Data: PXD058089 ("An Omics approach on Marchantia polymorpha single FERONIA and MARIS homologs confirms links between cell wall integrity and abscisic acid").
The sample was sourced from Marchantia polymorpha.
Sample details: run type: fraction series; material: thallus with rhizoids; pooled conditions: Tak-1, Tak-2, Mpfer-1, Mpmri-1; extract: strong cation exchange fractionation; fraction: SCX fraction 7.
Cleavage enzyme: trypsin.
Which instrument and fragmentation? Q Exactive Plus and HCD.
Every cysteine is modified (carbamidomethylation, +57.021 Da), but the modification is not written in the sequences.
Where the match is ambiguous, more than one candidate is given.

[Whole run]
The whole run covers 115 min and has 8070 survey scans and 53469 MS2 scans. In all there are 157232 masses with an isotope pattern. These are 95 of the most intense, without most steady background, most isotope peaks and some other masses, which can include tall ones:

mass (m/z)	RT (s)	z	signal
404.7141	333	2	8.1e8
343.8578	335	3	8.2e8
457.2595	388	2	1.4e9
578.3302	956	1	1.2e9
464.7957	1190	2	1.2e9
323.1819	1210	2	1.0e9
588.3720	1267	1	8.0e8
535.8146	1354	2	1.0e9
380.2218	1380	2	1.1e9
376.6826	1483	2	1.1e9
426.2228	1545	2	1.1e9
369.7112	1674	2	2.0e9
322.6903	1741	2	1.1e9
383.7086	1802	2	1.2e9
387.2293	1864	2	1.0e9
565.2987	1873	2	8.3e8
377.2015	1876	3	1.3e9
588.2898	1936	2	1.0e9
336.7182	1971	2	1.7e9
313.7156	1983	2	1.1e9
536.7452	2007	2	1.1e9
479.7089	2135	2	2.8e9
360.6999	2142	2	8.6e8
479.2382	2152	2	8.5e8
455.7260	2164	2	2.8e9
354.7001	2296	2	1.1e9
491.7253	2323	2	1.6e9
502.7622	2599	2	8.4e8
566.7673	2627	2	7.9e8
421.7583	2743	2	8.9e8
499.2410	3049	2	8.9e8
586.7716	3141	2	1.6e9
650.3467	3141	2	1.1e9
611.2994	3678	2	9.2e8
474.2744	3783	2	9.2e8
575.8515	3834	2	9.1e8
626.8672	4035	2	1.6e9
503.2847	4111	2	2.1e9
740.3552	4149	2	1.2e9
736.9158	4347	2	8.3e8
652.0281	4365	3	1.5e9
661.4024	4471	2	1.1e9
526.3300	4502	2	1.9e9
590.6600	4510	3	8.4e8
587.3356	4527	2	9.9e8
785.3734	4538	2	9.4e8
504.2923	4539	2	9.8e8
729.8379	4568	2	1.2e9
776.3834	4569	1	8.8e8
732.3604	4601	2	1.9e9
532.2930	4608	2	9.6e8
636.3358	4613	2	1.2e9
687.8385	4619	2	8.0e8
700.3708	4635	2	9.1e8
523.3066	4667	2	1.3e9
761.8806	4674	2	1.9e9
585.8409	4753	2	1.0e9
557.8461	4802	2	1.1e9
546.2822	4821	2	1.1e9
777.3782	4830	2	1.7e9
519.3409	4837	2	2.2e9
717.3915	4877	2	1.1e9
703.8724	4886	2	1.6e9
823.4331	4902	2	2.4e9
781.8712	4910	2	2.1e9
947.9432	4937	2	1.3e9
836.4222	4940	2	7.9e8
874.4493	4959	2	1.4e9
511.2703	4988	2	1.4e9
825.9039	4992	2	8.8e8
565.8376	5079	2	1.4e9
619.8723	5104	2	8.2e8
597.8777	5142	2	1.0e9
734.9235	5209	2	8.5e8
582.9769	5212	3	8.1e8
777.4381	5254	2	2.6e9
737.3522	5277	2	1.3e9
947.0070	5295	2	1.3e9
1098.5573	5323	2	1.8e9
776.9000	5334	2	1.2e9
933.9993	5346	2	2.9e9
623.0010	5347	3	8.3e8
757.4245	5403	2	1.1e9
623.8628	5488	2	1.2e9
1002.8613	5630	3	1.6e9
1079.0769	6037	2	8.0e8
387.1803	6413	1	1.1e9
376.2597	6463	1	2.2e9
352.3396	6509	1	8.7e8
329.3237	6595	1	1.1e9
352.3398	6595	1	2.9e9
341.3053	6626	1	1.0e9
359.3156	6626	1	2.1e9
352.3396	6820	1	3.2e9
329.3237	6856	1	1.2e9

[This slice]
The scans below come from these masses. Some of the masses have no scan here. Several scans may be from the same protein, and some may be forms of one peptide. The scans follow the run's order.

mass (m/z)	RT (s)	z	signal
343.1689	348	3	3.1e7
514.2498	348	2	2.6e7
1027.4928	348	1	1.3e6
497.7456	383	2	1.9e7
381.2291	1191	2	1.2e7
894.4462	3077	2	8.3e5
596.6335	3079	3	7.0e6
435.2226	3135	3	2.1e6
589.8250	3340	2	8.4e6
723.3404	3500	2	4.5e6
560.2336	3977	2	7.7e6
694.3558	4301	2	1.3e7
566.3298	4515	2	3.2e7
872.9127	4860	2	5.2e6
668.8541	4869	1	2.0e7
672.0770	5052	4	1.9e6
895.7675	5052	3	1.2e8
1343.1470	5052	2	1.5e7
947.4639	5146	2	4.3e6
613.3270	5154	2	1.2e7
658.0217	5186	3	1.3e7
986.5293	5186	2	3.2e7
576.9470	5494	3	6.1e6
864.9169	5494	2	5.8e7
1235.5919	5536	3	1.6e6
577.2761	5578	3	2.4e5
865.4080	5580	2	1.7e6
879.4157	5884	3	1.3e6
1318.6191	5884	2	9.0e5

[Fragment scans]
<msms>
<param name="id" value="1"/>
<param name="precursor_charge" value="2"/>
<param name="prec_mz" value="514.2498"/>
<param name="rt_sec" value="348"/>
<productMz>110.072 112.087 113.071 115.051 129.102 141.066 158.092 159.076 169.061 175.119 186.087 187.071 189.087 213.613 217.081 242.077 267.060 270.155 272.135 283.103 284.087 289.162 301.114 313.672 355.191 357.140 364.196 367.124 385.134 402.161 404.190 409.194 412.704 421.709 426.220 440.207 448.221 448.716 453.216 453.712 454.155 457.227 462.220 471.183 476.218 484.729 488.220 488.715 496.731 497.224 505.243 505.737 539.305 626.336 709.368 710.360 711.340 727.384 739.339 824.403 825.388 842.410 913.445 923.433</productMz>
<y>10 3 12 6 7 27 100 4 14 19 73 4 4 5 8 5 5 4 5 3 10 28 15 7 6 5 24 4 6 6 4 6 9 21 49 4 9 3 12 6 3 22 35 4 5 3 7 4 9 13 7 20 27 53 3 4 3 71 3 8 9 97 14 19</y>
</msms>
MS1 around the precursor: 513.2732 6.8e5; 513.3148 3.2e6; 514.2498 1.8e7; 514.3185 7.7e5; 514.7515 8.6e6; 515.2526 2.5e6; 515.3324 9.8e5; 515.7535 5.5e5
Peak identities: 110.07 [imm(H)] | 112.09 [imm(R-NH3)] | 158.09 [a2] | 159.08 [AD-CO internal] | 169.06 [b2-NH3] | 175.12 [y1] | 186.09 [b2] | 187.07 [AD internal] | 189.09 [TS internal] | 217.08 [DT internal] | 270.16 [y4++] | 272.14 [y2-NH3] | 283.10 [b3-H2O] | 284.09 [b3-NH3] | 289.16 [y2] | 301.11 [b3] | 313.67 [y5++] | 355.19 [y6-H2O++] | 364.20 [y6++] | 385.13 [b4-NH3] | 402.16 [b4] | 409.19 [y3-NH3] | 412.70 [y7-H2O++] | 421.71 [y7++] | 426.22 [y3] | 448.22 [y8-H2O++] | 448.72 [y8-NH3++] | 457.23 [y8++] | 471.18 [b5-H2O] | 505.24 [prec-H2O++] | 505.74 [prec-NH3++] | 539.31 [y4] | 626.34 [y5] | 709.37 [y6-H2O] | 710.36 [y6-NH3] | 711.34 [a7] | 727.38 [y6] | 739.34 [b7] | 824.40 [y7-H2O] | 825.39 [y7-NH3] | 842.41 [y7] | 913.45 [y8]
Match: NADTSLHNR (99%)
Source protein: Lipoxygenase (AXG93_4776s1140, A0A176VTJ9)

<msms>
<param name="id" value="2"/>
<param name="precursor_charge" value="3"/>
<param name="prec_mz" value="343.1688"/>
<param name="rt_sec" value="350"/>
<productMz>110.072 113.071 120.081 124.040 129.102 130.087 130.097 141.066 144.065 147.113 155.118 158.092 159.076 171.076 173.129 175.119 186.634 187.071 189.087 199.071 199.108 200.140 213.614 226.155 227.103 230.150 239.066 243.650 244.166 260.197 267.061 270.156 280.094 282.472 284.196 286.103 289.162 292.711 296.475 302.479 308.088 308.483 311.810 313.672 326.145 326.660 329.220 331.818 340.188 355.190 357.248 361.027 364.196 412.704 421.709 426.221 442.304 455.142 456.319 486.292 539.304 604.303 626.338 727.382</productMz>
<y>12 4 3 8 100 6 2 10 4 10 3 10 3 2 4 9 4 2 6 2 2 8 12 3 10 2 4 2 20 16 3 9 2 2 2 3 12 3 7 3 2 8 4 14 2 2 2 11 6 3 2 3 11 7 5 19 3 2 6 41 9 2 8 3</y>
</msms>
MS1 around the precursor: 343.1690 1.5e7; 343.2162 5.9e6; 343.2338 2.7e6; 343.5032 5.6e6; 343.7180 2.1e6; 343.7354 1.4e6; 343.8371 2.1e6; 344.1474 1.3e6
Same neutral mass as scan 1, at another charge and at about the same time. The peaks in common include scan 1's y3, y4, y4++, y5, y5++, y6, y6++ and y7++.
Peak identities: 110.07 [imm(H)] | 158.09 [a2] | 175.12 [y1] | 213.61 [y3++] | 270.16 [y4++] | 289.16 [y2] | 313.67 [y5++] | 355.19 [y6-H2O++] | 364.20 [y6++] | 412.70 [y7-H2O++] | 421.71 [y7++] | 426.22 [y3] | 539.30 [y4] | 626.34 [y5] | 727.38 [y6]
Match: NADTSLHNR (99%)
Source protein: Lipoxygenase (AXG93_4776s1140, A0A176VTJ9)

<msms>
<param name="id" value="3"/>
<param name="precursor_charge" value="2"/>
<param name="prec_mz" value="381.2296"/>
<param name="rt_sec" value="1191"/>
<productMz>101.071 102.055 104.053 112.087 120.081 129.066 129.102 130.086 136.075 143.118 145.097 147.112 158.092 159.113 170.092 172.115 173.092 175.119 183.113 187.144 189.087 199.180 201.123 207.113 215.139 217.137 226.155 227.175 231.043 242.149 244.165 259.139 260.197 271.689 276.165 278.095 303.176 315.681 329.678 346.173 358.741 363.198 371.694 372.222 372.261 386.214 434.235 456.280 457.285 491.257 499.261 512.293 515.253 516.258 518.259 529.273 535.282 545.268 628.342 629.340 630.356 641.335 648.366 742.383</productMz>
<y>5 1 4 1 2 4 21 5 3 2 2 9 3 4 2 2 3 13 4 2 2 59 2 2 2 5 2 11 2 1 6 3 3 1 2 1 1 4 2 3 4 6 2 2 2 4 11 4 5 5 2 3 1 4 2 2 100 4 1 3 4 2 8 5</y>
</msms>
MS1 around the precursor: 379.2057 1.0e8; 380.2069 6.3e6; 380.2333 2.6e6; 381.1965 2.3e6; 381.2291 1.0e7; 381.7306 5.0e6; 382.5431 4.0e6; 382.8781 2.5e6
Peak identities: 112.09 [imm(R-NH3)] | 145.10 [TA-CO internal] | 158.09 [y1-NH3] | 173.09 [TA internal] | 175.12 [y1] | 187.14 [IT-CO internal] | 189.09 [ST internal] | 199.18 [a2] | 215.14 [IT internal] | 227.18 [b2] | 259.14 [y2-NH3] | 276.17 [y2] | 315.68 [y6-H2O++] | 346.17 [y3-NH3] | 363.20 [y3] | 372.22 [prec-H2O++] | 434.24 [y4] | 518.26 [y5-NH3] | 535.28 [y5] | 630.36 [y6-H2O] | 648.37 [y6]
Match: LITASTR (75%) or LLTASTR (20%)
The sequence fits with Ile and with Leu.
Source protein: Branched-chain-amino-acid aminotransferase-like protein 1 (Mp_3g07830, A0AAF6AYH8)

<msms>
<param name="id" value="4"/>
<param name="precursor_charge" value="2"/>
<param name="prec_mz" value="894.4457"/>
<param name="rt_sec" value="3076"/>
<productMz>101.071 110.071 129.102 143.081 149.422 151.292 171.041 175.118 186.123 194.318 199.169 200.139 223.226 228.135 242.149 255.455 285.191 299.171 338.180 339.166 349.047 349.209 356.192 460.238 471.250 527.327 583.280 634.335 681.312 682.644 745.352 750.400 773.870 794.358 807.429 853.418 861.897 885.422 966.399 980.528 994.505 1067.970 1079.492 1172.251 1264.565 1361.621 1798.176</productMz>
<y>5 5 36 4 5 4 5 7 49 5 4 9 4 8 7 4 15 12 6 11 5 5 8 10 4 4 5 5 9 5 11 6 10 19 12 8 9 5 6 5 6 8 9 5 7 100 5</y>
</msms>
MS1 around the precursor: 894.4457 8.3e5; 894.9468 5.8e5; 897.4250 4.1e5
Peak identities: 101.07 [imm(Q)] | 143.08 [b2] | 175.12 [y1] | 186.12 [GK internal] | 228.14 [AVG internal] | 242.15 [b3] | 285.19 [VGK internal] | 299.17 [b4] | 356.19 [GQLG internal] | 634.34 [y5] | 681.31 [y12++] | 745.35 [y13++] | 773.87 [y14++] | 794.36 [y6] | 966.40 [y8] | 1079.49 [y9] | 1264.57 [y11] | 1361.62 [y12]
Match: AAVGKPGQLGDCPFSQR (99%)
Source protein: GST N-terminal domain-containing protein (AXG93_2884s1010, A0A176WL13)

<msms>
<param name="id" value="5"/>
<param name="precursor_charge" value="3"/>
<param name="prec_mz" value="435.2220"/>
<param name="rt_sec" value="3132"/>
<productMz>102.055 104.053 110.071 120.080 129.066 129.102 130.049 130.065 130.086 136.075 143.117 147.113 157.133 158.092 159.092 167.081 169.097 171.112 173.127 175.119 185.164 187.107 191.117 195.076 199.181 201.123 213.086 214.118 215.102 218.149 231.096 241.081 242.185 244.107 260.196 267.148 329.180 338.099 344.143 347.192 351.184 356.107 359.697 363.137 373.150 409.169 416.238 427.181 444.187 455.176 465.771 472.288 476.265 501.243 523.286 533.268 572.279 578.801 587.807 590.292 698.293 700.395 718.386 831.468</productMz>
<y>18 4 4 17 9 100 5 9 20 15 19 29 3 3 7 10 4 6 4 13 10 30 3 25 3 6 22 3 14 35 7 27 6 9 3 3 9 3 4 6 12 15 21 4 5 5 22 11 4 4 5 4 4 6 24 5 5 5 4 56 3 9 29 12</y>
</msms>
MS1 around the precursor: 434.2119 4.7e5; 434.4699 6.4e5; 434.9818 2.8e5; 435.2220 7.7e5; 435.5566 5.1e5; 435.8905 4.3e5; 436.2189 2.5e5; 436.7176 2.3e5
Peak identities: 102.06 [a1] | 129.10 [y1-H2O] | 130.09 [y1-NH3] | 147.11 [y1] | 159.09 [imm(W)] | 187.11 [DV-CO internal] | 201.12 [y2-NH3] | 215.10 [DV internal] | 218.15 [y2] | 231.10 [a2] | 241.08 [b2-H2O] | 242.19 [IK internal] | 244.11 [GW internal] | 329.18 [y3-H2O] | 344.14 [EDV internal] | 347.19 [y3] | 351.18 [y6-NH3++] | 356.11 [b3-H2O] | 359.70 [y6++] | 373.15 [GWE internal] | 416.24 [y7++] | 444.19 [GWEA internal] | 455.18 [b4-H2O] | 465.77 [y8++] | 501.24 [KGWE internal] | 523.29 [y9++] | 533.27 [y4] | 572.28 [y5-H2O] | 578.80 [y10-H2O++] | 587.81 [y10++] | 590.29 [y5] | 718.39 [y6] | 831.47 [y7]
Match: EEDVIKGWEAK (99%)
Source protein: GST N-terminal domain-containing protein (AXG93_2884s1010, A0A176WL13)

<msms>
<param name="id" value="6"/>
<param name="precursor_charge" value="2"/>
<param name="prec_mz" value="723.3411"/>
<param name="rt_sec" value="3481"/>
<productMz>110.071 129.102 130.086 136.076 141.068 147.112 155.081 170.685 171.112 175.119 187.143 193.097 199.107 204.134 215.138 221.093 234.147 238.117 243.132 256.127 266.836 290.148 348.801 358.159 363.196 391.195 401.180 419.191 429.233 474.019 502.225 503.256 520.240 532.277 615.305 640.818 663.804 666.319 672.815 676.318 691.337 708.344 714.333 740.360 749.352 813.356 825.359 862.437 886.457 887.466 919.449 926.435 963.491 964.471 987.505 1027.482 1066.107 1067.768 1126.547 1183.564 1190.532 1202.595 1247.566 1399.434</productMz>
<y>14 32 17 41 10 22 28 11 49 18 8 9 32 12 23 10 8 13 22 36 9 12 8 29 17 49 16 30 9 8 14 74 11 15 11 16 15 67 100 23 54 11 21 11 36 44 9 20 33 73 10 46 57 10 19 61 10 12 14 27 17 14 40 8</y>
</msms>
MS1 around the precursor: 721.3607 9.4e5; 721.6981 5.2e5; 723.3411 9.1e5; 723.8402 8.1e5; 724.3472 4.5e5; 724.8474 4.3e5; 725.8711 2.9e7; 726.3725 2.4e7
Peak identities: 136.08 [imm(Y)] | 155.08 [PG internal] | 171.11 [a2] | 175.12 [y1] | 187.14 [TL-CO internal] | 193.10 [GY-CO internal] | 199.11 [b2] | 215.14 [TL internal] | 221.09 [GY internal] | 238.12 [b3-H2O] | 256.13 [b3] | 391.20 [a4] | 401.18 [b4-H2O] | 419.19 [b4] | 502.23 [b5-H2O] | 503.26 [y5] | 520.24 [b5] | 532.28 [PGYTL internal] | 615.31 [b6-H2O] | 640.82 [y12-CH4SO++] | 663.80 [y12-H2O++] | 666.32 [y6] | 672.82 [y12++] | 691.34 [prec-CH4SO++] | 714.33 [prec-H2O++] | 749.35 [y7-CH4SO] | 813.36 [y7] | 862.44 [y8-CH4SO] | 926.44 [y8] | 963.49 [y9-CH4SO] | 1027.48 [y9] | 1126.55 [y10-CH4SO] | 1183.56 [y11-CH4SO] | 1190.53 [y10] | 1247.57 [y11]
Match: TPGYTLM[Oxidation]YPSSGR (99%)
Source protein: Lipoxygenase (AXG93_4776s1140, A0A176VTJ9)

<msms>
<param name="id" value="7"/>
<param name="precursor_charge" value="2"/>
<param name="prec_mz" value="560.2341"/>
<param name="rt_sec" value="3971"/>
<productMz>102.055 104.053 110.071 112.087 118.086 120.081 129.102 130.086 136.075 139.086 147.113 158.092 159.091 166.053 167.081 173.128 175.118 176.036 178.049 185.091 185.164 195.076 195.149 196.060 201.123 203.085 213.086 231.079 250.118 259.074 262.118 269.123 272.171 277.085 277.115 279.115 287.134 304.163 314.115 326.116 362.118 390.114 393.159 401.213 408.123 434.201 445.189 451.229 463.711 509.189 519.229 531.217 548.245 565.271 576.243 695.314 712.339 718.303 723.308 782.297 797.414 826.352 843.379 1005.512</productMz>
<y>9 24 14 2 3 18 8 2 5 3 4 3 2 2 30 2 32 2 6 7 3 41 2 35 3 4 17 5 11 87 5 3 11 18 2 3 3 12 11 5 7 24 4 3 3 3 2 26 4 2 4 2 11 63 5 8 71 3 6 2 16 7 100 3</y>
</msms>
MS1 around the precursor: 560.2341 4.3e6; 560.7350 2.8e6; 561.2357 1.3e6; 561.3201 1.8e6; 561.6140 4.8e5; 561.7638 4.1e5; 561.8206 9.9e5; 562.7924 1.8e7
Peak identities: 102.06 [a1] | 104.05 [imm(M)] | 112.09 [imm(R-NH3)] | 120.08 [imm(F)] | 158.09 [y1-NH3] | 175.12 [y1] | 213.09 [b2-CH4SO] | 259.07 [b2-H2O] | 262.12 [FN internal] | 277.09 [b2] | 277.12 [FE internal] | 279.12 [MF internal] | 287.13 [y2-NH3] | 304.16 [y2] | 390.11 [b3-H2O] | 393.16 [MFN internal] | 408.12 [b3] | 434.20 [y3-NH3] | 451.23 [y3] | 548.25 [y4-NH3] | 565.27 [y4] | 695.31 [y5-NH3] | 712.34 [y5] | 826.35 [y6-NH3] | 843.38 [y6]
Match: EM[Oxidation]MFNFER (99%)
Source protein: Lipoxygenase (AXG93_4776s1140, A0A176VTJ9)

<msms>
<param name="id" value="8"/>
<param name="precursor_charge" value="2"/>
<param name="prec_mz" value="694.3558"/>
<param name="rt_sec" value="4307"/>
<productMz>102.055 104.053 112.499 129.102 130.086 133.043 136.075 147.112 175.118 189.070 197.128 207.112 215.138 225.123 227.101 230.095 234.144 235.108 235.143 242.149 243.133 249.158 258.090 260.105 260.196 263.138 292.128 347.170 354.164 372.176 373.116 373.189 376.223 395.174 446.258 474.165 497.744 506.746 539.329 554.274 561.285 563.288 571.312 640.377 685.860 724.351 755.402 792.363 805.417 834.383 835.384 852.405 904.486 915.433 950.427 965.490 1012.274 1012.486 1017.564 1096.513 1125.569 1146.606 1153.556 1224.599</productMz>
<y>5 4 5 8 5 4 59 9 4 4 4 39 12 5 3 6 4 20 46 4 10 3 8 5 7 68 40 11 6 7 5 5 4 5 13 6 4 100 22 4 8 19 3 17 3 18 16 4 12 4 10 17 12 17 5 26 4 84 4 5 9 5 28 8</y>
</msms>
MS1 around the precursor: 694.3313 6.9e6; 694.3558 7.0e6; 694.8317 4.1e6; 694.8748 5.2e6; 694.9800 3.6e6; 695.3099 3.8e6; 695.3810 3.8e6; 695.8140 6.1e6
Peak identities: 133.04 [imm(C(cam))] | 136.08 [imm(Y)] | 175.12 [y1] | 230.10 [PC-CO internal] | 235.14 [a2] | 258.09 [PC internal] | 263.14 [b2] | 373.12 [PCD internal] | 376.22 [b3] | 474.17 [PCDT internal] | 497.74 [y9-H2O++] | 506.75 [y9++] | 539.33 [y5] | 563.29 [y10++] | 640.38 [y6] | 755.40 [y7] | 915.43 [y8] | 1012.49 [y9] | 1125.57 [y10]
Match: VYLPCDTPPGLR (99%)
Source protein: Lipoxygenase (AXG93_4776s1140, A0A176VTJ9)
Further peaks fit a co-eluting peptide: YAGMLQYDGELK/2 at m/z 694.33, with 147.11 [y1] | 235.11 [b2] | 260.20 [y2] | 292.13 [b3] | 446.26 [y4] | 561.29 [y5] | 724.35 [y6] | 852.41 [y7] | 965.49 [y8] | 1153.56 [y10]

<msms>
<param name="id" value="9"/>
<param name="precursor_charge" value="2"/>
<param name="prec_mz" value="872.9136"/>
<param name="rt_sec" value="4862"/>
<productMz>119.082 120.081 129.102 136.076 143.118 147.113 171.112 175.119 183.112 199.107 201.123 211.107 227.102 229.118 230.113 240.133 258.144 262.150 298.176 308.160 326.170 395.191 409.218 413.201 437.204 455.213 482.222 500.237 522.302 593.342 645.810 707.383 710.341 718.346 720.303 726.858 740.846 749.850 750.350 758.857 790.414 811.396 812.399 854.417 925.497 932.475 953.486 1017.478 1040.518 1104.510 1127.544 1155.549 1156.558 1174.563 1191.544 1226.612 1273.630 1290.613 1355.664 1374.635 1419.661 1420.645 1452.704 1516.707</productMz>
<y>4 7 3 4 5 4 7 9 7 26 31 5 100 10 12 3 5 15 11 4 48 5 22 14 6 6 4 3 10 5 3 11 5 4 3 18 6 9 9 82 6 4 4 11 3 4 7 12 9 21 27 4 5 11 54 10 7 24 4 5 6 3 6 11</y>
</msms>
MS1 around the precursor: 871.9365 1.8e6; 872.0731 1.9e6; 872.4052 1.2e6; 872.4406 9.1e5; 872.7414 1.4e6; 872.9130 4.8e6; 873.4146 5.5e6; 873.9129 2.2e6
Peak identities: 120.08 [imm(F)] | 136.08 [imm(Y)] | 175.12 [y1] | 199.11 [PE-CO internal] | 201.12 [a2] | 211.11 [b2-H2O] | 227.10 [PE internal] | 229.12 [b2] | 262.15 [y2] | 298.18 [a3] | 308.16 [b3-H2O] | 326.17 [b3] | 409.22 [y3] | 413.20 [PEVS internal] | 437.20 [b4-H2O] | 455.21 [b4] | 500.24 [y8-H2O++] | 522.30 [y4] | 593.34 [y5] | 645.81 [y11++] | 707.38 [y6] | 726.86 [y13-CH4SO++] | 749.85 [y13-H2O++] | 750.35 [y13-NH3++] | 758.86 [y13++] | 790.41 [y7-CH4SO] | 854.42 [y7] | 953.49 [y8-CH4SO] | 1017.48 [y8] | 1040.52 [y9-CH4SO] | 1104.51 [y9] | 1127.54 [y10-CH4SO] | 1191.54 [y10] | 1226.61 [y11-CH4SO] | 1290.61 [y11] | 1355.66 [y12-CH4SO] | 1419.66 [y12] | 1452.70 [y13-CH4SO] | 1516.71 [y13]
Match: EVPEVSSYM[Oxidation]NALFSR (99%)
Source protein: GST N-terminal domain-containing protein (AXG93_2884s1010, A0A176WL13)

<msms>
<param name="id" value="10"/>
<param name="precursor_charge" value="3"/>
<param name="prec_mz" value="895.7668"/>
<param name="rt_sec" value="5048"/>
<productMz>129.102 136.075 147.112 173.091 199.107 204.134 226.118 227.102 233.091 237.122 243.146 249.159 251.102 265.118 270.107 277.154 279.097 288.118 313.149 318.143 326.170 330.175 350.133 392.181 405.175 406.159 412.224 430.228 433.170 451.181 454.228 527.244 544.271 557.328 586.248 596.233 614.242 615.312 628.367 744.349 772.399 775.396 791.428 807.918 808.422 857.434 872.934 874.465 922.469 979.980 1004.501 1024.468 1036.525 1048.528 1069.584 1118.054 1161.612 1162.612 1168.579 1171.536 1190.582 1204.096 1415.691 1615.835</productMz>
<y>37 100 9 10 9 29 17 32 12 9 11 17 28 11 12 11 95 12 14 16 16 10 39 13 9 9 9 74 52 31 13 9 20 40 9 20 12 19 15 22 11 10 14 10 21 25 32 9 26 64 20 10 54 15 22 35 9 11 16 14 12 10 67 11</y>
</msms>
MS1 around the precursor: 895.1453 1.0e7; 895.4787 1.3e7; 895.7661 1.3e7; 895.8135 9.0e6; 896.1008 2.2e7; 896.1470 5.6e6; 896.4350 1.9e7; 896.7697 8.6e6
Peak identities: 129.10 [y1-H2O] | 136.08 [imm(Y)] | 147.11 [y1] | 173.09 [AT internal] | 199.11 [PE-CO internal] | 204.13 [y2] | 226.12 [PQ internal] | 227.10 [PE internal] | 237.12 [TY-CO internal] | 243.15 [NK internal] | 249.16 [YI-CO internal] | 251.10 [a2] | 265.12 [TY internal] | 270.11 [DAT-H2O internal] | 277.15 [YI internal] | 279.10 [b2] | 288.12 [DAT internal] | 330.18 [SNK internal] | 350.13 [b3] | 392.18 [YID internal] | 430.23 [y4] | 433.17 [b4-H2O] | 451.18 [b4] | 527.24 [y5-NH3] | 544.27 [y5] | 586.25 [a5] | 596.23 [b5-H2O] | 614.24 [b5] | 615.31 [y6] | 744.35 [y7] | 772.40 [y13++] | 857.43 [y8] | 872.93 [y15++] | 922.47 [y16++] | 979.98 [y17++] | 1004.50 [y9] | 1036.53 [y18++] | 1118.05 [y19++] | 1168.58 [y20++] | 1190.58 [y10] | 1204.10 [y21++] | 1415.69 [y12]
Match: YDATYIDVSNKPQWFLEANPEGK (99%)
Source protein: GST N-terminal domain-containing protein (AXG93_2884s1010, A0A176WL13)
Further peaks fit a co-eluting peptide: LSDKLSAASPVPEVQLEQYAPALEK/3 at m/z 895.15, with 557.33 [b5] | 628.37 [y6] | 791.43 [y7] | 1048.53 [y9] | 1069.58 [b11] | 1161.61 [y10]

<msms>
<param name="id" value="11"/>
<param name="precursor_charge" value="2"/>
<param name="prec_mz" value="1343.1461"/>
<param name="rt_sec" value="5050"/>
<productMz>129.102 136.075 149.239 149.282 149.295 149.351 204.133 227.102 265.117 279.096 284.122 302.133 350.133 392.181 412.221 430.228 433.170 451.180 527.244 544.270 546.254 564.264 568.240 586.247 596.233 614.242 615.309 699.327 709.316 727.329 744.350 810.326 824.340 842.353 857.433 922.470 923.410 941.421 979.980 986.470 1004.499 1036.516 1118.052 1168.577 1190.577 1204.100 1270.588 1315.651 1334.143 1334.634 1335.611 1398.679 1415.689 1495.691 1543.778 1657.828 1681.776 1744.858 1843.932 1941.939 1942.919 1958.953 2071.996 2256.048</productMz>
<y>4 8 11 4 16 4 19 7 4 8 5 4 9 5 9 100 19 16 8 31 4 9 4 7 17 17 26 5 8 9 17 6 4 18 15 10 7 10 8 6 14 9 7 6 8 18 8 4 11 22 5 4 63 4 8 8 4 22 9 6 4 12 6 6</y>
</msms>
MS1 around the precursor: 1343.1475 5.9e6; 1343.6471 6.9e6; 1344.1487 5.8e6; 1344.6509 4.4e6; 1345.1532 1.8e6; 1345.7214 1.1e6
The same neutral mass as scan 10, in a different charge state and at about the same time. Shared peaks include that scan's y10, y12, y16++, y17++, y18++, y19++, y20++ and y21++.
Peak identities: 129.10 [y1-H2O] | 136.08 [imm(Y)] | 204.13 [y2] | 227.10 [PE internal] | 265.12 [TY internal] | 279.10 [b2] | 284.12 [PEG internal] | 302.13 [DVS internal] | 350.13 [b3] | 392.18 [YID internal] | 412.22 [y4-H2O] | 430.23 [y4] | 433.17 [b4-H2O] | 451.18 [b4] | 527.24 [y5-NH3] | 544.27 [y5] | 586.25 [a5] | 596.23 [b5-H2O] | 614.24 [b5] | 615.31 [y6] | 699.33 [a6] | 709.32 [b6-H2O] | 727.33 [b6] | 744.35 [y7] | 824.34 [b7-H2O] | 842.35 [b7] | 857.43 [y8] | 922.47 [y16++] | 923.41 [b8-H2O] | 941.42 [b8] | 979.98 [y17++] | 1004.50 [y9] | 1036.52 [y18++] | 1118.05 [y19++] | 1168.58 [y20++] | 1190.58 [y10] | 1204.10 [y21++] | 1270.59 [b11] | 1334.14 [prec-H2O++] | 1334.63 [prec-NH3++] | 1415.69 [y12] | 1495.69 [b13] | 1543.78 [y13] | 1657.83 [y14] | 1681.78 [b14] | 1744.86 [y15] | 1843.93 [y16] | 1941.94 [b16] | 1958.95 [y17] | 2256.05 [b19]
Match: YDATYIDVSNKPQWFLEANPEGK (99%)
Source protein: GST N-terminal domain-containing protein (AXG93_2884s1010, A0A176WL13)

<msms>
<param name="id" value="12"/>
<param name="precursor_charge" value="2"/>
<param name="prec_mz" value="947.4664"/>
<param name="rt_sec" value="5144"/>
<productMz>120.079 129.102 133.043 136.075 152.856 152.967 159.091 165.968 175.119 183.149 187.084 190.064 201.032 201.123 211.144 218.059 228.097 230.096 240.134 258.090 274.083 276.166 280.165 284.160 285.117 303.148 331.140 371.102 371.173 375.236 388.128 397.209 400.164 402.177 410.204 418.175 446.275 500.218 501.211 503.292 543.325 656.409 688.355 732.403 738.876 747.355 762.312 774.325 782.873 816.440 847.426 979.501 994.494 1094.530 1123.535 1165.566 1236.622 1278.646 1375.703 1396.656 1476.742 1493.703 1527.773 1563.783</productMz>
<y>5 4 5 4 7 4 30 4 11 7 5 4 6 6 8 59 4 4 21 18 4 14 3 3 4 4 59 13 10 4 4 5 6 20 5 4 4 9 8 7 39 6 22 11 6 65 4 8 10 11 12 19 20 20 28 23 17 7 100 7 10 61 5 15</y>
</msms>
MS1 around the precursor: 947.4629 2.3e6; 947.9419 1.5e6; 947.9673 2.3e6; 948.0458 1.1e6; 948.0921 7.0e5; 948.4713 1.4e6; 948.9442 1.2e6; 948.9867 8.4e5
Peak identities: 133.04 [imm(C(cam))] | 136.08 [imm(Y)] | 175.12 [y1] | 183.15 [PL-CO internal] | 190.06 [a2] | 201.12 [IS internal] | 211.14 [PL internal] | 218.06 [b2] | 276.17 [y2] | 303.15 [a3] | 331.14 [b3] | 371.17 [CLP internal] | 397.21 [PLAD internal] | 400.16 [b4-H2O] | 418.18 [b4] | 446.28 [y4] | 501.21 [b5-H2O] | 543.33 [y5] | 656.41 [y6] | 688.36 [y12++] | 738.88 [y13++] | 816.44 [y7] | 979.50 [y8] | 1094.53 [y9] | 1165.57 [y10] | 1278.65 [y11] | 1375.70 [y12] | 1476.74 [y13] | 1563.78 [y14]
Match: GCISTPLADYCLPGITR (99%)
Source protein: Branched-chain-amino-acid aminotransferase-like protein 1 (Mp_3g07830, A0AAF6AYH8)
Further peaks fit a co-eluting peptide: SGWAPCIEFDTQGAVTR/2 at m/z 947.94, with 375.24 [y3] | 402.18 [b4] | 503.29 [y5] | 732.40 [y7] | 847.43 [y8] | 994.49 [y9] | 1123.54 [y10] | 1236.62 [y11] | 1396.66 [y12] | 1493.70 [y13]

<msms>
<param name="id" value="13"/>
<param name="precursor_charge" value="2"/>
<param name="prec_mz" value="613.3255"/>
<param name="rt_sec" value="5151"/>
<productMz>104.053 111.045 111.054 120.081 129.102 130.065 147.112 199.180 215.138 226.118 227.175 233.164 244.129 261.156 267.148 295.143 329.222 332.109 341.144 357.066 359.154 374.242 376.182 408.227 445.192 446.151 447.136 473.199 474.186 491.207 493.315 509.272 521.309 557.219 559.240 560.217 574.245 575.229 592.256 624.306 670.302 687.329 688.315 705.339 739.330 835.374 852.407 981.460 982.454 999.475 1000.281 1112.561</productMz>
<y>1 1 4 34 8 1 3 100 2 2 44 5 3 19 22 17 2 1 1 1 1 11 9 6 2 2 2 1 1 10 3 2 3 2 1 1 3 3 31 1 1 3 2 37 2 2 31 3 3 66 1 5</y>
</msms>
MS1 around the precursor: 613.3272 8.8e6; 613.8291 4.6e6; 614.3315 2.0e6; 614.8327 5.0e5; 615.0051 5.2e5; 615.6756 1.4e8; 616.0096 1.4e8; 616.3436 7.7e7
Peak identities: 120.08 [imm(F)] | 129.10 [y1-H2O] | 147.11 [y1] | 199.18 [a2] | 215.14 [LT internal] | 227.18 [b2] | 244.13 [y2-NH3] | 261.16 [y2] | 267.15 [FF-CO internal] | 295.14 [FF internal] | 332.11 [TDD internal] | 359.15 [y3-NH3] | 374.24 [b3] | 376.18 [y3] | 408.23 [IFF internal] | 445.19 [LTDD internal] | 446.15 [TDDN internal] | 473.20 [y4-H2O] | 474.19 [y4-NH3] | 491.21 [y4] | 493.32 [a4] | 509.27 [FFLT internal] | 521.31 [b4] | 574.25 [y5-H2O] | 575.23 [y5-NH3] | 592.26 [y5] | 687.33 [y6-H2O] | 688.32 [y6-NH3] | 705.34 [y6] | 835.37 [y7-NH3] | 852.41 [y7] | 981.46 [y8-H2O] | 982.45 [y8-NH3] | 999.48 [y8] | 1112.56 [y9]
Match: LIFFLTDDNK (99%)
Source protein: Lipoxygenase (AXG93_4776s1140, A0A176VTJ9)

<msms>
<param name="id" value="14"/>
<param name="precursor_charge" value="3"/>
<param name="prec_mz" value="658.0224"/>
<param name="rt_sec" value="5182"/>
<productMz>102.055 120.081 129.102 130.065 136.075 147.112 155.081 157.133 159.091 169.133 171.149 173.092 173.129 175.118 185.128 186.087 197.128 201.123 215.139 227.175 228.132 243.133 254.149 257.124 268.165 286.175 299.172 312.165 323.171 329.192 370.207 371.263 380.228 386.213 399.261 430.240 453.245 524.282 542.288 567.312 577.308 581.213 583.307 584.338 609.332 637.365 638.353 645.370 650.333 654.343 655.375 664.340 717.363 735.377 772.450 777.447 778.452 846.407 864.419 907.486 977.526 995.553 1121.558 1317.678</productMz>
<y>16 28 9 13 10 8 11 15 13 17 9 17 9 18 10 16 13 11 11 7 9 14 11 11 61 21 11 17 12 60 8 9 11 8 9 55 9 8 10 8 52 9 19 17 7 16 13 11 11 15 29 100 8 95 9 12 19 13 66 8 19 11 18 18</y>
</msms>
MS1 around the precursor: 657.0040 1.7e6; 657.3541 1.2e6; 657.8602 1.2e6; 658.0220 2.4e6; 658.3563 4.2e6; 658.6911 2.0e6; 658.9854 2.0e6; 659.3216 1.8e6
Peak identities: 102.06 [imm(E)] | 120.08 [imm(F)] | 155.08 [b2-H2O] | 169.13 [PV-CO internal] | 173.09 [b2] | 173.13 [SL-CO internal] | 175.12 [y1] | 186.09 [NA internal] | 197.13 [PV internal] | 201.12 [SL internal] | 215.14 [TL internal] | 227.18 [LI internal] | 228.13 [IN internal] | 243.13 [LE internal] | 254.15 [PVG internal] | 257.12 [NAA internal] | 268.17 [b3-H2O] | 286.18 [b3] | 299.17 [INA internal] | 312.17 [y3-NH3] | 329.19 [y3] | 370.21 [INAA internal] | 371.26 [a4] | 399.26 [b4] | 430.24 [y4] | 567.31 [b6-NH3] | 577.31 [y5] | 583.31 [PVGSLE internal] | 584.34 [b6] | 637.37 [b7-H2O] | 638.35 [b7-NH3] | 650.33 [y13-H2O++] | 655.38 [b7] | 664.34 [y6] | 717.36 [y7-H2O] | 735.38 [y7] | 846.41 [y8-H2O] | 864.42 [y8] | 995.55 [b11] | 1121.56 [y11] | 1317.68 [y13]
Match: ATLINAAPVGSLEASFTPGR (99%)
Source protein: Lipoxygenase (AXG93_4776s1140, A0A176VTJ9)

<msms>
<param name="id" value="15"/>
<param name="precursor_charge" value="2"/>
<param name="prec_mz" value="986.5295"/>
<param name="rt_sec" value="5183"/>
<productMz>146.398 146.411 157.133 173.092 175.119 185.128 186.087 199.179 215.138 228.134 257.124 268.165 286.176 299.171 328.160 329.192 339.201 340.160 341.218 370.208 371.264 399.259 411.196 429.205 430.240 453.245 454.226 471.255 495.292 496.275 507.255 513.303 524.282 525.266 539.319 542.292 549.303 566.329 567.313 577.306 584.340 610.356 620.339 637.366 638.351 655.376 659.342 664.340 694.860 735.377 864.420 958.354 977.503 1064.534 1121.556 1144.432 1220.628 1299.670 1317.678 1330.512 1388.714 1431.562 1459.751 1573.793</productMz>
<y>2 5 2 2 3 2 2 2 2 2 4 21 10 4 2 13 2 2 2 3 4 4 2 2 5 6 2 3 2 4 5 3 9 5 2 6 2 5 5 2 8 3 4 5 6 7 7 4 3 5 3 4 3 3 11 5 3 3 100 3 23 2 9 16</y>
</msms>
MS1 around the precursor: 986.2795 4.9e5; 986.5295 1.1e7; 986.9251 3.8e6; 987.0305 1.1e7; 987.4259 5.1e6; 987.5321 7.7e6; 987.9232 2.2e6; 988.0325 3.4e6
The same neutral mass as scan 14, in a different charge state and at about the same time. Recurring here: that scan's y3, y4, y5, y6, y7, y8, y11 and y13.
Peak identities: 173.09 [b2] | 175.12 [y1] | 186.09 [NA internal] | 215.14 [TL internal] | 228.13 [IN internal] | 257.12 [NAA internal] | 268.17 [b3-H2O] | 286.18 [b3] | 299.17 [INA internal] | 329.19 [y3] | 339.20 [AAPV internal] | 341.22 [LIN internal] | 370.21 [INAA internal] | 371.26 [a4] | 399.26 [b4] | 430.24 [y4] | 495.29 [b5-H2O] | 496.28 [b5-NH3] | 513.30 [b5] | 566.33 [b6-H2O] | 567.31 [b6-NH3] | 577.31 [y5] | 584.34 [b6] | 637.37 [b7-H2O] | 638.35 [b7-NH3] | 655.38 [b7] | 659.34 [y13++] | 664.34 [y6] | 694.86 [y14++] | 735.38 [y7] | 864.42 [y8] | 977.50 [y9] | 1064.53 [y10] | 1121.56 [y11] | 1220.63 [y12] | 1299.67 [y13-H2O] | 1317.68 [y13] | 1388.71 [y14] | 1459.75 [y15] | 1573.79 [y16]
Match: ATLINAAPVGSLEASFTPGR (99%)
Source protein: Lipoxygenase (AXG93_4776s1140, A0A176VTJ9)
Further peaks fit a co-eluting peptide: AILDETWWSDEEYCR/2 at m/z 986.92, with 185.13 [b2] | 958.35 [y7] | 1144.43 [y8] | 1330.51 [y9] | 1431.56 [y10]

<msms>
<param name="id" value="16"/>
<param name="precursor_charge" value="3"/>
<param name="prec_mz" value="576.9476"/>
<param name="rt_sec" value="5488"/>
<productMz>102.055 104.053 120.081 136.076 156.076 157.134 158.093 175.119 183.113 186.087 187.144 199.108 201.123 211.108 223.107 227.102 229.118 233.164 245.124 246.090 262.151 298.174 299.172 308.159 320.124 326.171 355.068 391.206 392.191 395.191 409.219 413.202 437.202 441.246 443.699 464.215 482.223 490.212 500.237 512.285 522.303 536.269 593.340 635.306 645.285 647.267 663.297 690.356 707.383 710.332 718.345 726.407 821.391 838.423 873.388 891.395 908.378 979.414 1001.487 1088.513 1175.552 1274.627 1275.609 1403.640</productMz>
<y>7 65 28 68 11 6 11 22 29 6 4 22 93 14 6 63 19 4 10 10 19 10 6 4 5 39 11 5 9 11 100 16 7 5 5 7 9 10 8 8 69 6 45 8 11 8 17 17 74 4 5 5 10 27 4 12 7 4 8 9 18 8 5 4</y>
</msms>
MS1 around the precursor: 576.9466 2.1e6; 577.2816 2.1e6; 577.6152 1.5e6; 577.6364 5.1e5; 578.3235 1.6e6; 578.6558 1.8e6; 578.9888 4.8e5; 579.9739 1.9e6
Compared with scan 9, this peptide measures about 15.99 Da lighter. Recurring here: that scan's b2, b3, y1, y2, y3, y4, y5 and y6. Shifted by that mass: scan 9's y7 to 838.42, y8 to 1001.49, y9 to 1088.51, y10 to 1175.55, y11 to 1274.63.
Peak identities: 102.06 [a1] | 104.05 [imm(M)] | 120.08 [imm(F)] | 136.08 [imm(Y)] | 158.09 [y1-NH3] | 175.12 [y1] | 186.09 [NA internal] | 199.11 [PE-CO internal] | 201.12 [a2] | 211.11 [b2-H2O] | 227.10 [PE internal] | 229.12 [b2] | 245.12 [y2-NH3] | 246.09 [MN internal] | 262.15 [y2] | 298.17 [a3] | 299.17 [NAL internal] | 308.16 [b3-H2O] | 326.17 [b3] | 391.21 [y3-H2O] | 392.19 [y3-NH3] | 409.22 [y3] | 413.20 [PEVS internal] | 437.20 [b4-H2O] | 500.24 [PEVSS internal] | 522.30 [y4] | 536.27 [b5-H2O] | 593.34 [y5] | 663.30 [PEVSSY internal] | 690.36 [y6-NH3] | 707.38 [y6] | 710.33 [b7-H2O] | 821.39 [y7-NH3] | 838.42 [y7] | 1001.49 [y8] | 1088.51 [y9] | 1175.55 [y10] | 1274.63 [y11]
Match: EVPEVSSYMNALFSR (99%)
Source protein: GST N-terminal domain-containing protein (AXG93_2884s1010, A0A176WL13)

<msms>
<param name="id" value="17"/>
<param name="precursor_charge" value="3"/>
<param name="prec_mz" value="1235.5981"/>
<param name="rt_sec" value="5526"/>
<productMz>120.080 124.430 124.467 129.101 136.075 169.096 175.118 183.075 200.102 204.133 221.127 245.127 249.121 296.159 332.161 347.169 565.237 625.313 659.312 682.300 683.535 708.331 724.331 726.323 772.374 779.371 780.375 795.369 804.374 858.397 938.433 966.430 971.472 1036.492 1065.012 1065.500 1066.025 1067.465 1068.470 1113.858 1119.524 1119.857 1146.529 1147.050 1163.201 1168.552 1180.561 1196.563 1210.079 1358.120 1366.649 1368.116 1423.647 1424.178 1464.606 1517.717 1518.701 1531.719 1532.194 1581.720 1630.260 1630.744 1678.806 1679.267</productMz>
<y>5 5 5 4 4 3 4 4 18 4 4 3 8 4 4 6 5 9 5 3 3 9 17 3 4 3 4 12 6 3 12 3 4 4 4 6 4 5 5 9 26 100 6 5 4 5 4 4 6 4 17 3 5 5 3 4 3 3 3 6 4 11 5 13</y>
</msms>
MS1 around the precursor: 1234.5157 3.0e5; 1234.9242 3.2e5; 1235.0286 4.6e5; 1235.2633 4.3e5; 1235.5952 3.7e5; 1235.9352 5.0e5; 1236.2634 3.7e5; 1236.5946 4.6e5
Peak identities: 120.08 [imm(F)] | 129.10 [y1-H2O] | 136.08 [imm(Y)] | 183.08 [b2-NH3] | 200.10 [b2] | 204.13 [y2] | 296.16 [PPT internal] | 347.17 [b3] | 565.24 [y5] | 625.31 [PPTSEL internal] | 659.31 [y11++] | 858.40 [b8] | 938.43 [y8] | 971.47 [b9] | 1036.49 [y19++] | 1065.01 [y20++] | 1067.47 [y9] | 1068.47 [y9 13C] | 1119.52 [y31+++] | 1119.86 [y31+++ 13C] | 1146.53 [y21++] | 1168.55 [y32+++] | 1180.56 [y10] | 1358.12 [y25-NH3++] | 1366.65 [y25++] | 1517.72 [y13] | 1581.72 [y29++] | 1630.26 [y30++] | 1678.81 [y31++]
Match: AQFPPTSELPEDVYGPATALTAEHIEPYLCSNGK with an M+2 precursor (90%)
Source protein: Lipoxygenase (AXG93_4776s1140, A0A176VTJ9)

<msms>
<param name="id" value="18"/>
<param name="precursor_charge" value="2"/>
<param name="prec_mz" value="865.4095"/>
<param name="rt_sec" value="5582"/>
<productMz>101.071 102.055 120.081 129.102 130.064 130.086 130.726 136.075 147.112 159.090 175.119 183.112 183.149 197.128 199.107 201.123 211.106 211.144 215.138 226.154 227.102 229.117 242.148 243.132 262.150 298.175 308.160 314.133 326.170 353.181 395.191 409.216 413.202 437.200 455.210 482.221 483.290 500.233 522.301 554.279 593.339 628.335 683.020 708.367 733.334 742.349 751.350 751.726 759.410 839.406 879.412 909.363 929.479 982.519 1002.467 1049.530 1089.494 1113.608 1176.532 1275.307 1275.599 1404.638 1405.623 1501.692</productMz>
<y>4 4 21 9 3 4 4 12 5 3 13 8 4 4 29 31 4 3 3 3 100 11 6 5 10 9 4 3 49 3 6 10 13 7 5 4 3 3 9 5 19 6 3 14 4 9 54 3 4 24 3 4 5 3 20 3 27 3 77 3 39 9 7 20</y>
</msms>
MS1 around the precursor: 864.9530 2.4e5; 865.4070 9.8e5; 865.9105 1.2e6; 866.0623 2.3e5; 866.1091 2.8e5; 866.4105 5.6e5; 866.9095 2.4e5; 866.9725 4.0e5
Compared with scan 16, this peptide measures about 0.98 Da heavier. Recurring here: that scan's b2, b3, y1, y2, y3, y4 and y5. Shifted by that mass: that scan's y6 to 708.37, y7 to 839.41, y8 to 1002.47, y9 to 1089.49, y10 to 1176.53.
Peak identities: 102.06 [a1] | 120.08 [imm(F)] | 136.08 [imm(Y)] | 175.12 [y1] | 197.13 [VP internal] | 199.11 [PE-CO internal] | 201.12 [a2] | 211.11 [b2-H2O] | 227.10 [PE internal] | 229.12 [b2] | 262.15 [y2] | 298.18 [a3] | 308.16 [b3-H2O] | 326.17 [b3] | 409.22 [y3] | 413.20 [PEVS internal] | 437.20 [b4-H2O] | 455.21 [b4] | 500.23 [PEVSS internal] | 522.30 [y4] | 554.28 [b5] | 593.34 [y5] | 708.37 [y6] | 742.35 [y13-H2O++] | 751.35 [y13++] | 839.41 [y7] | 1002.47 [y8] | 1089.49 [y9] | 1176.53 [y10] | 1275.60 [y11] | 1404.64 [y12] | 1501.69 [y13]
Match: EVPEVSSYMN[Deamidated]ALFSR (99%)
Source protein: GST N-terminal domain-containing protein (AXG93_2884s1010, A0A176WL13)

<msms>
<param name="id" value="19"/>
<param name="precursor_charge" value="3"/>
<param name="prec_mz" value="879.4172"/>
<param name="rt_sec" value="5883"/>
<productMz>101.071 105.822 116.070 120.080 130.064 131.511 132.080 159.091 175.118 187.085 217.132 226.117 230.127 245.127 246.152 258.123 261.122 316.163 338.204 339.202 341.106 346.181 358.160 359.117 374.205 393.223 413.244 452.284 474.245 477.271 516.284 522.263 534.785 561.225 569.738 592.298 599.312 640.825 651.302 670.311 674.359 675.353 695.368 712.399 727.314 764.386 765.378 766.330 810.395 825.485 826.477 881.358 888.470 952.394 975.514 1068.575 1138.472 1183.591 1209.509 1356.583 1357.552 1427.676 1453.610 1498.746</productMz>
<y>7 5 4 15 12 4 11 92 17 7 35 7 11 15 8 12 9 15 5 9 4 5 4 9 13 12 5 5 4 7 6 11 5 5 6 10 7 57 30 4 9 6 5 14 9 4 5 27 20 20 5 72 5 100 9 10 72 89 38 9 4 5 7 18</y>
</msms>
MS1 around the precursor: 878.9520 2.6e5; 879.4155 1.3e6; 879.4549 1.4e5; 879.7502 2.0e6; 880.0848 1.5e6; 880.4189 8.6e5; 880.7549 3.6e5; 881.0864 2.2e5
Peak identities: 101.07 [imm(Q)] | 120.08 [imm(F)] | 159.09 [imm(W)] | 175.12 [y1] | 217.13 [PF-CO internal] | 226.12 [PQ internal] | 230.13 [AW-CO internal] | 245.13 [PF internal] | 246.15 [y2] | 258.12 [AW internal] | 261.12 [b2] | 316.16 [PFA internal] | 339.20 [IPQ internal] | 359.12 [QDD internal] | 374.21 [b3] | 393.22 [y3] | 452.28 [IPQL internal] | 522.26 [y4] | 561.23 [y9-NH3++] | 569.74 [y9++] | 599.31 [b5] | 651.30 [y5] | 695.37 [b6-NH3] | 712.40 [b6] | 727.31 [y12++] | 766.33 [y6] | 825.49 [b7] | 881.36 [y7] | 952.39 [y8] | 1068.58 [b9] | 1138.47 [y9] | 1183.59 [b10] | 1209.51 [y10] | 1356.58 [y11] | 1498.75 [b13]
Match: YPIPQLLQDDPFAWADDEEFAR (95%)
Source protein: Lipoxygenase (AXG93_4776s1140, A0A176VTJ9)

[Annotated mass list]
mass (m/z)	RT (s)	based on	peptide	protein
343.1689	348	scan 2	NADTSLHNR	Lipoxygenase (A0A176VTJ9)
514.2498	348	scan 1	NADTSLHNR	Lipoxygenase (A0A176VTJ9)
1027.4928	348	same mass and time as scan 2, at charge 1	NADTSLHNR	Lipoxygenase (A0A176VTJ9)
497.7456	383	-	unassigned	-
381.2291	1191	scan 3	LITASTR (I or L uncertain)	Branched-chain-amino-acid aminotransferase-like protein 1 (A0AAF6AYH8)
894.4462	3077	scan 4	AAVGKPGQLGDCPFSQR	GST N-terminal domain-containing protein (A0A176WL13)
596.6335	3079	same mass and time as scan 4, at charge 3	AAVGKPGQLGDCPFSQR	GST N-terminal domain-containing protein (A0A176WL13)
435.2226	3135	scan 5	EEDVIKGWEAK	GST N-terminal domain-containing protein (A0A176WL13)
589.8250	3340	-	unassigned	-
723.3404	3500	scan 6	TPGYTLM[Oxidation]YPSSGR	Lipoxygenase (A0A176VTJ9)
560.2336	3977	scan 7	EM[Oxidation]MFNFER	Lipoxygenase (A0A176VTJ9)
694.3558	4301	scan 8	VYLPCDTPPGLR	Lipoxygenase (A0A176VTJ9)
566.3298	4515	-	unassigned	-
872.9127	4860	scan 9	EVPEVSSYM[Oxidation]NALFSR	GST N-terminal domain-containing protein (A0A176WL13)
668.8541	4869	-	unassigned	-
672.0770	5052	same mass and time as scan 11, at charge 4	YDATYIDVSNKPQWFLEANPEGK	GST N-terminal domain-containing protein (A0A176WL13)
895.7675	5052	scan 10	YDATYIDVSNKPQWFLEANPEGK	GST N-terminal domain-containing protein (A0A176WL13)
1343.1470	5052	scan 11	YDATYIDVSNKPQWFLEANPEGK	GST N-terminal domain-containing protein (A0A176WL13)
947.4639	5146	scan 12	GCISTPLADYCLPGITR	Branched-chain-amino-acid aminotransferase-like protein 1 (A0AAF6AYH8)
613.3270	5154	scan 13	LIFFLTDDNK	Lipoxygenase (A0A176VTJ9)
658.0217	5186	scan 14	ATLINAAPVGSLEASFTPGR	Lipoxygenase (A0A176VTJ9)
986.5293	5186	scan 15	ATLINAAPVGSLEASFTPGR	Lipoxygenase (A0A176VTJ9)
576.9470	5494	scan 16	EVPEVSSYMNALFSR	GST N-terminal domain-containing protein (A0A176WL13)
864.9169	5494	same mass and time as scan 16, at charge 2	EVPEVSSYMNALFSR	GST N-terminal domain-containing protein (A0A176WL13)
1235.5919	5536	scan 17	AQFPPTSELPEDVYGPATALTAEHIEPYLCSNGK with an M+2 precursor	Lipoxygenase (A0A176VTJ9)
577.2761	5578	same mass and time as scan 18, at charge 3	EVPEVSSYMN[Deamidated]ALFSR	GST N-terminal domain-containing protein (A0A176WL13)
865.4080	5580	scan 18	EVPEVSSYMN[Deamidated]ALFSR	GST N-terminal domain-containing protein (A0A176WL13)
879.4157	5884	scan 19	YPIPQLLQDDPFAWADDEEFAR	Lipoxygenase (A0A176VTJ9)
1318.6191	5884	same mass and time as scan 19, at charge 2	YPIPQLLQDDPFAWADDEEFAR	Lipoxygenase (A0A176VTJ9)

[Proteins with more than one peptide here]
- Scans 1, 2, 6, 7, 8, 13, 14, 15, 17 and 19: 8 peptides of Lipoxygenase (AXG93_4776s1140, A0A176VTJ9). These scans cover residues 244-255, 433-454, 468-501, 547-556, 658-677, 841-848, 916-924 and 930-942 of its 955 residues.
- Scans 3 and 12: 2 peptides of Branched-chain-amino-acid aminotransferase-like protein 1 (Mp_3g07830, A0AAF6AYH8). These scans cover residues 416-422 and 479-495 of its 591 residues.
- Scans 4, 5, 9, 10, 11, 16 and 18: 4 peptides of GST N-terminal domain-containing protein (AXG93_2884s1010, A0A176WL13). These scans cover residues 85-101, 113-135, 251-265 and 275-285 of its 289 residues.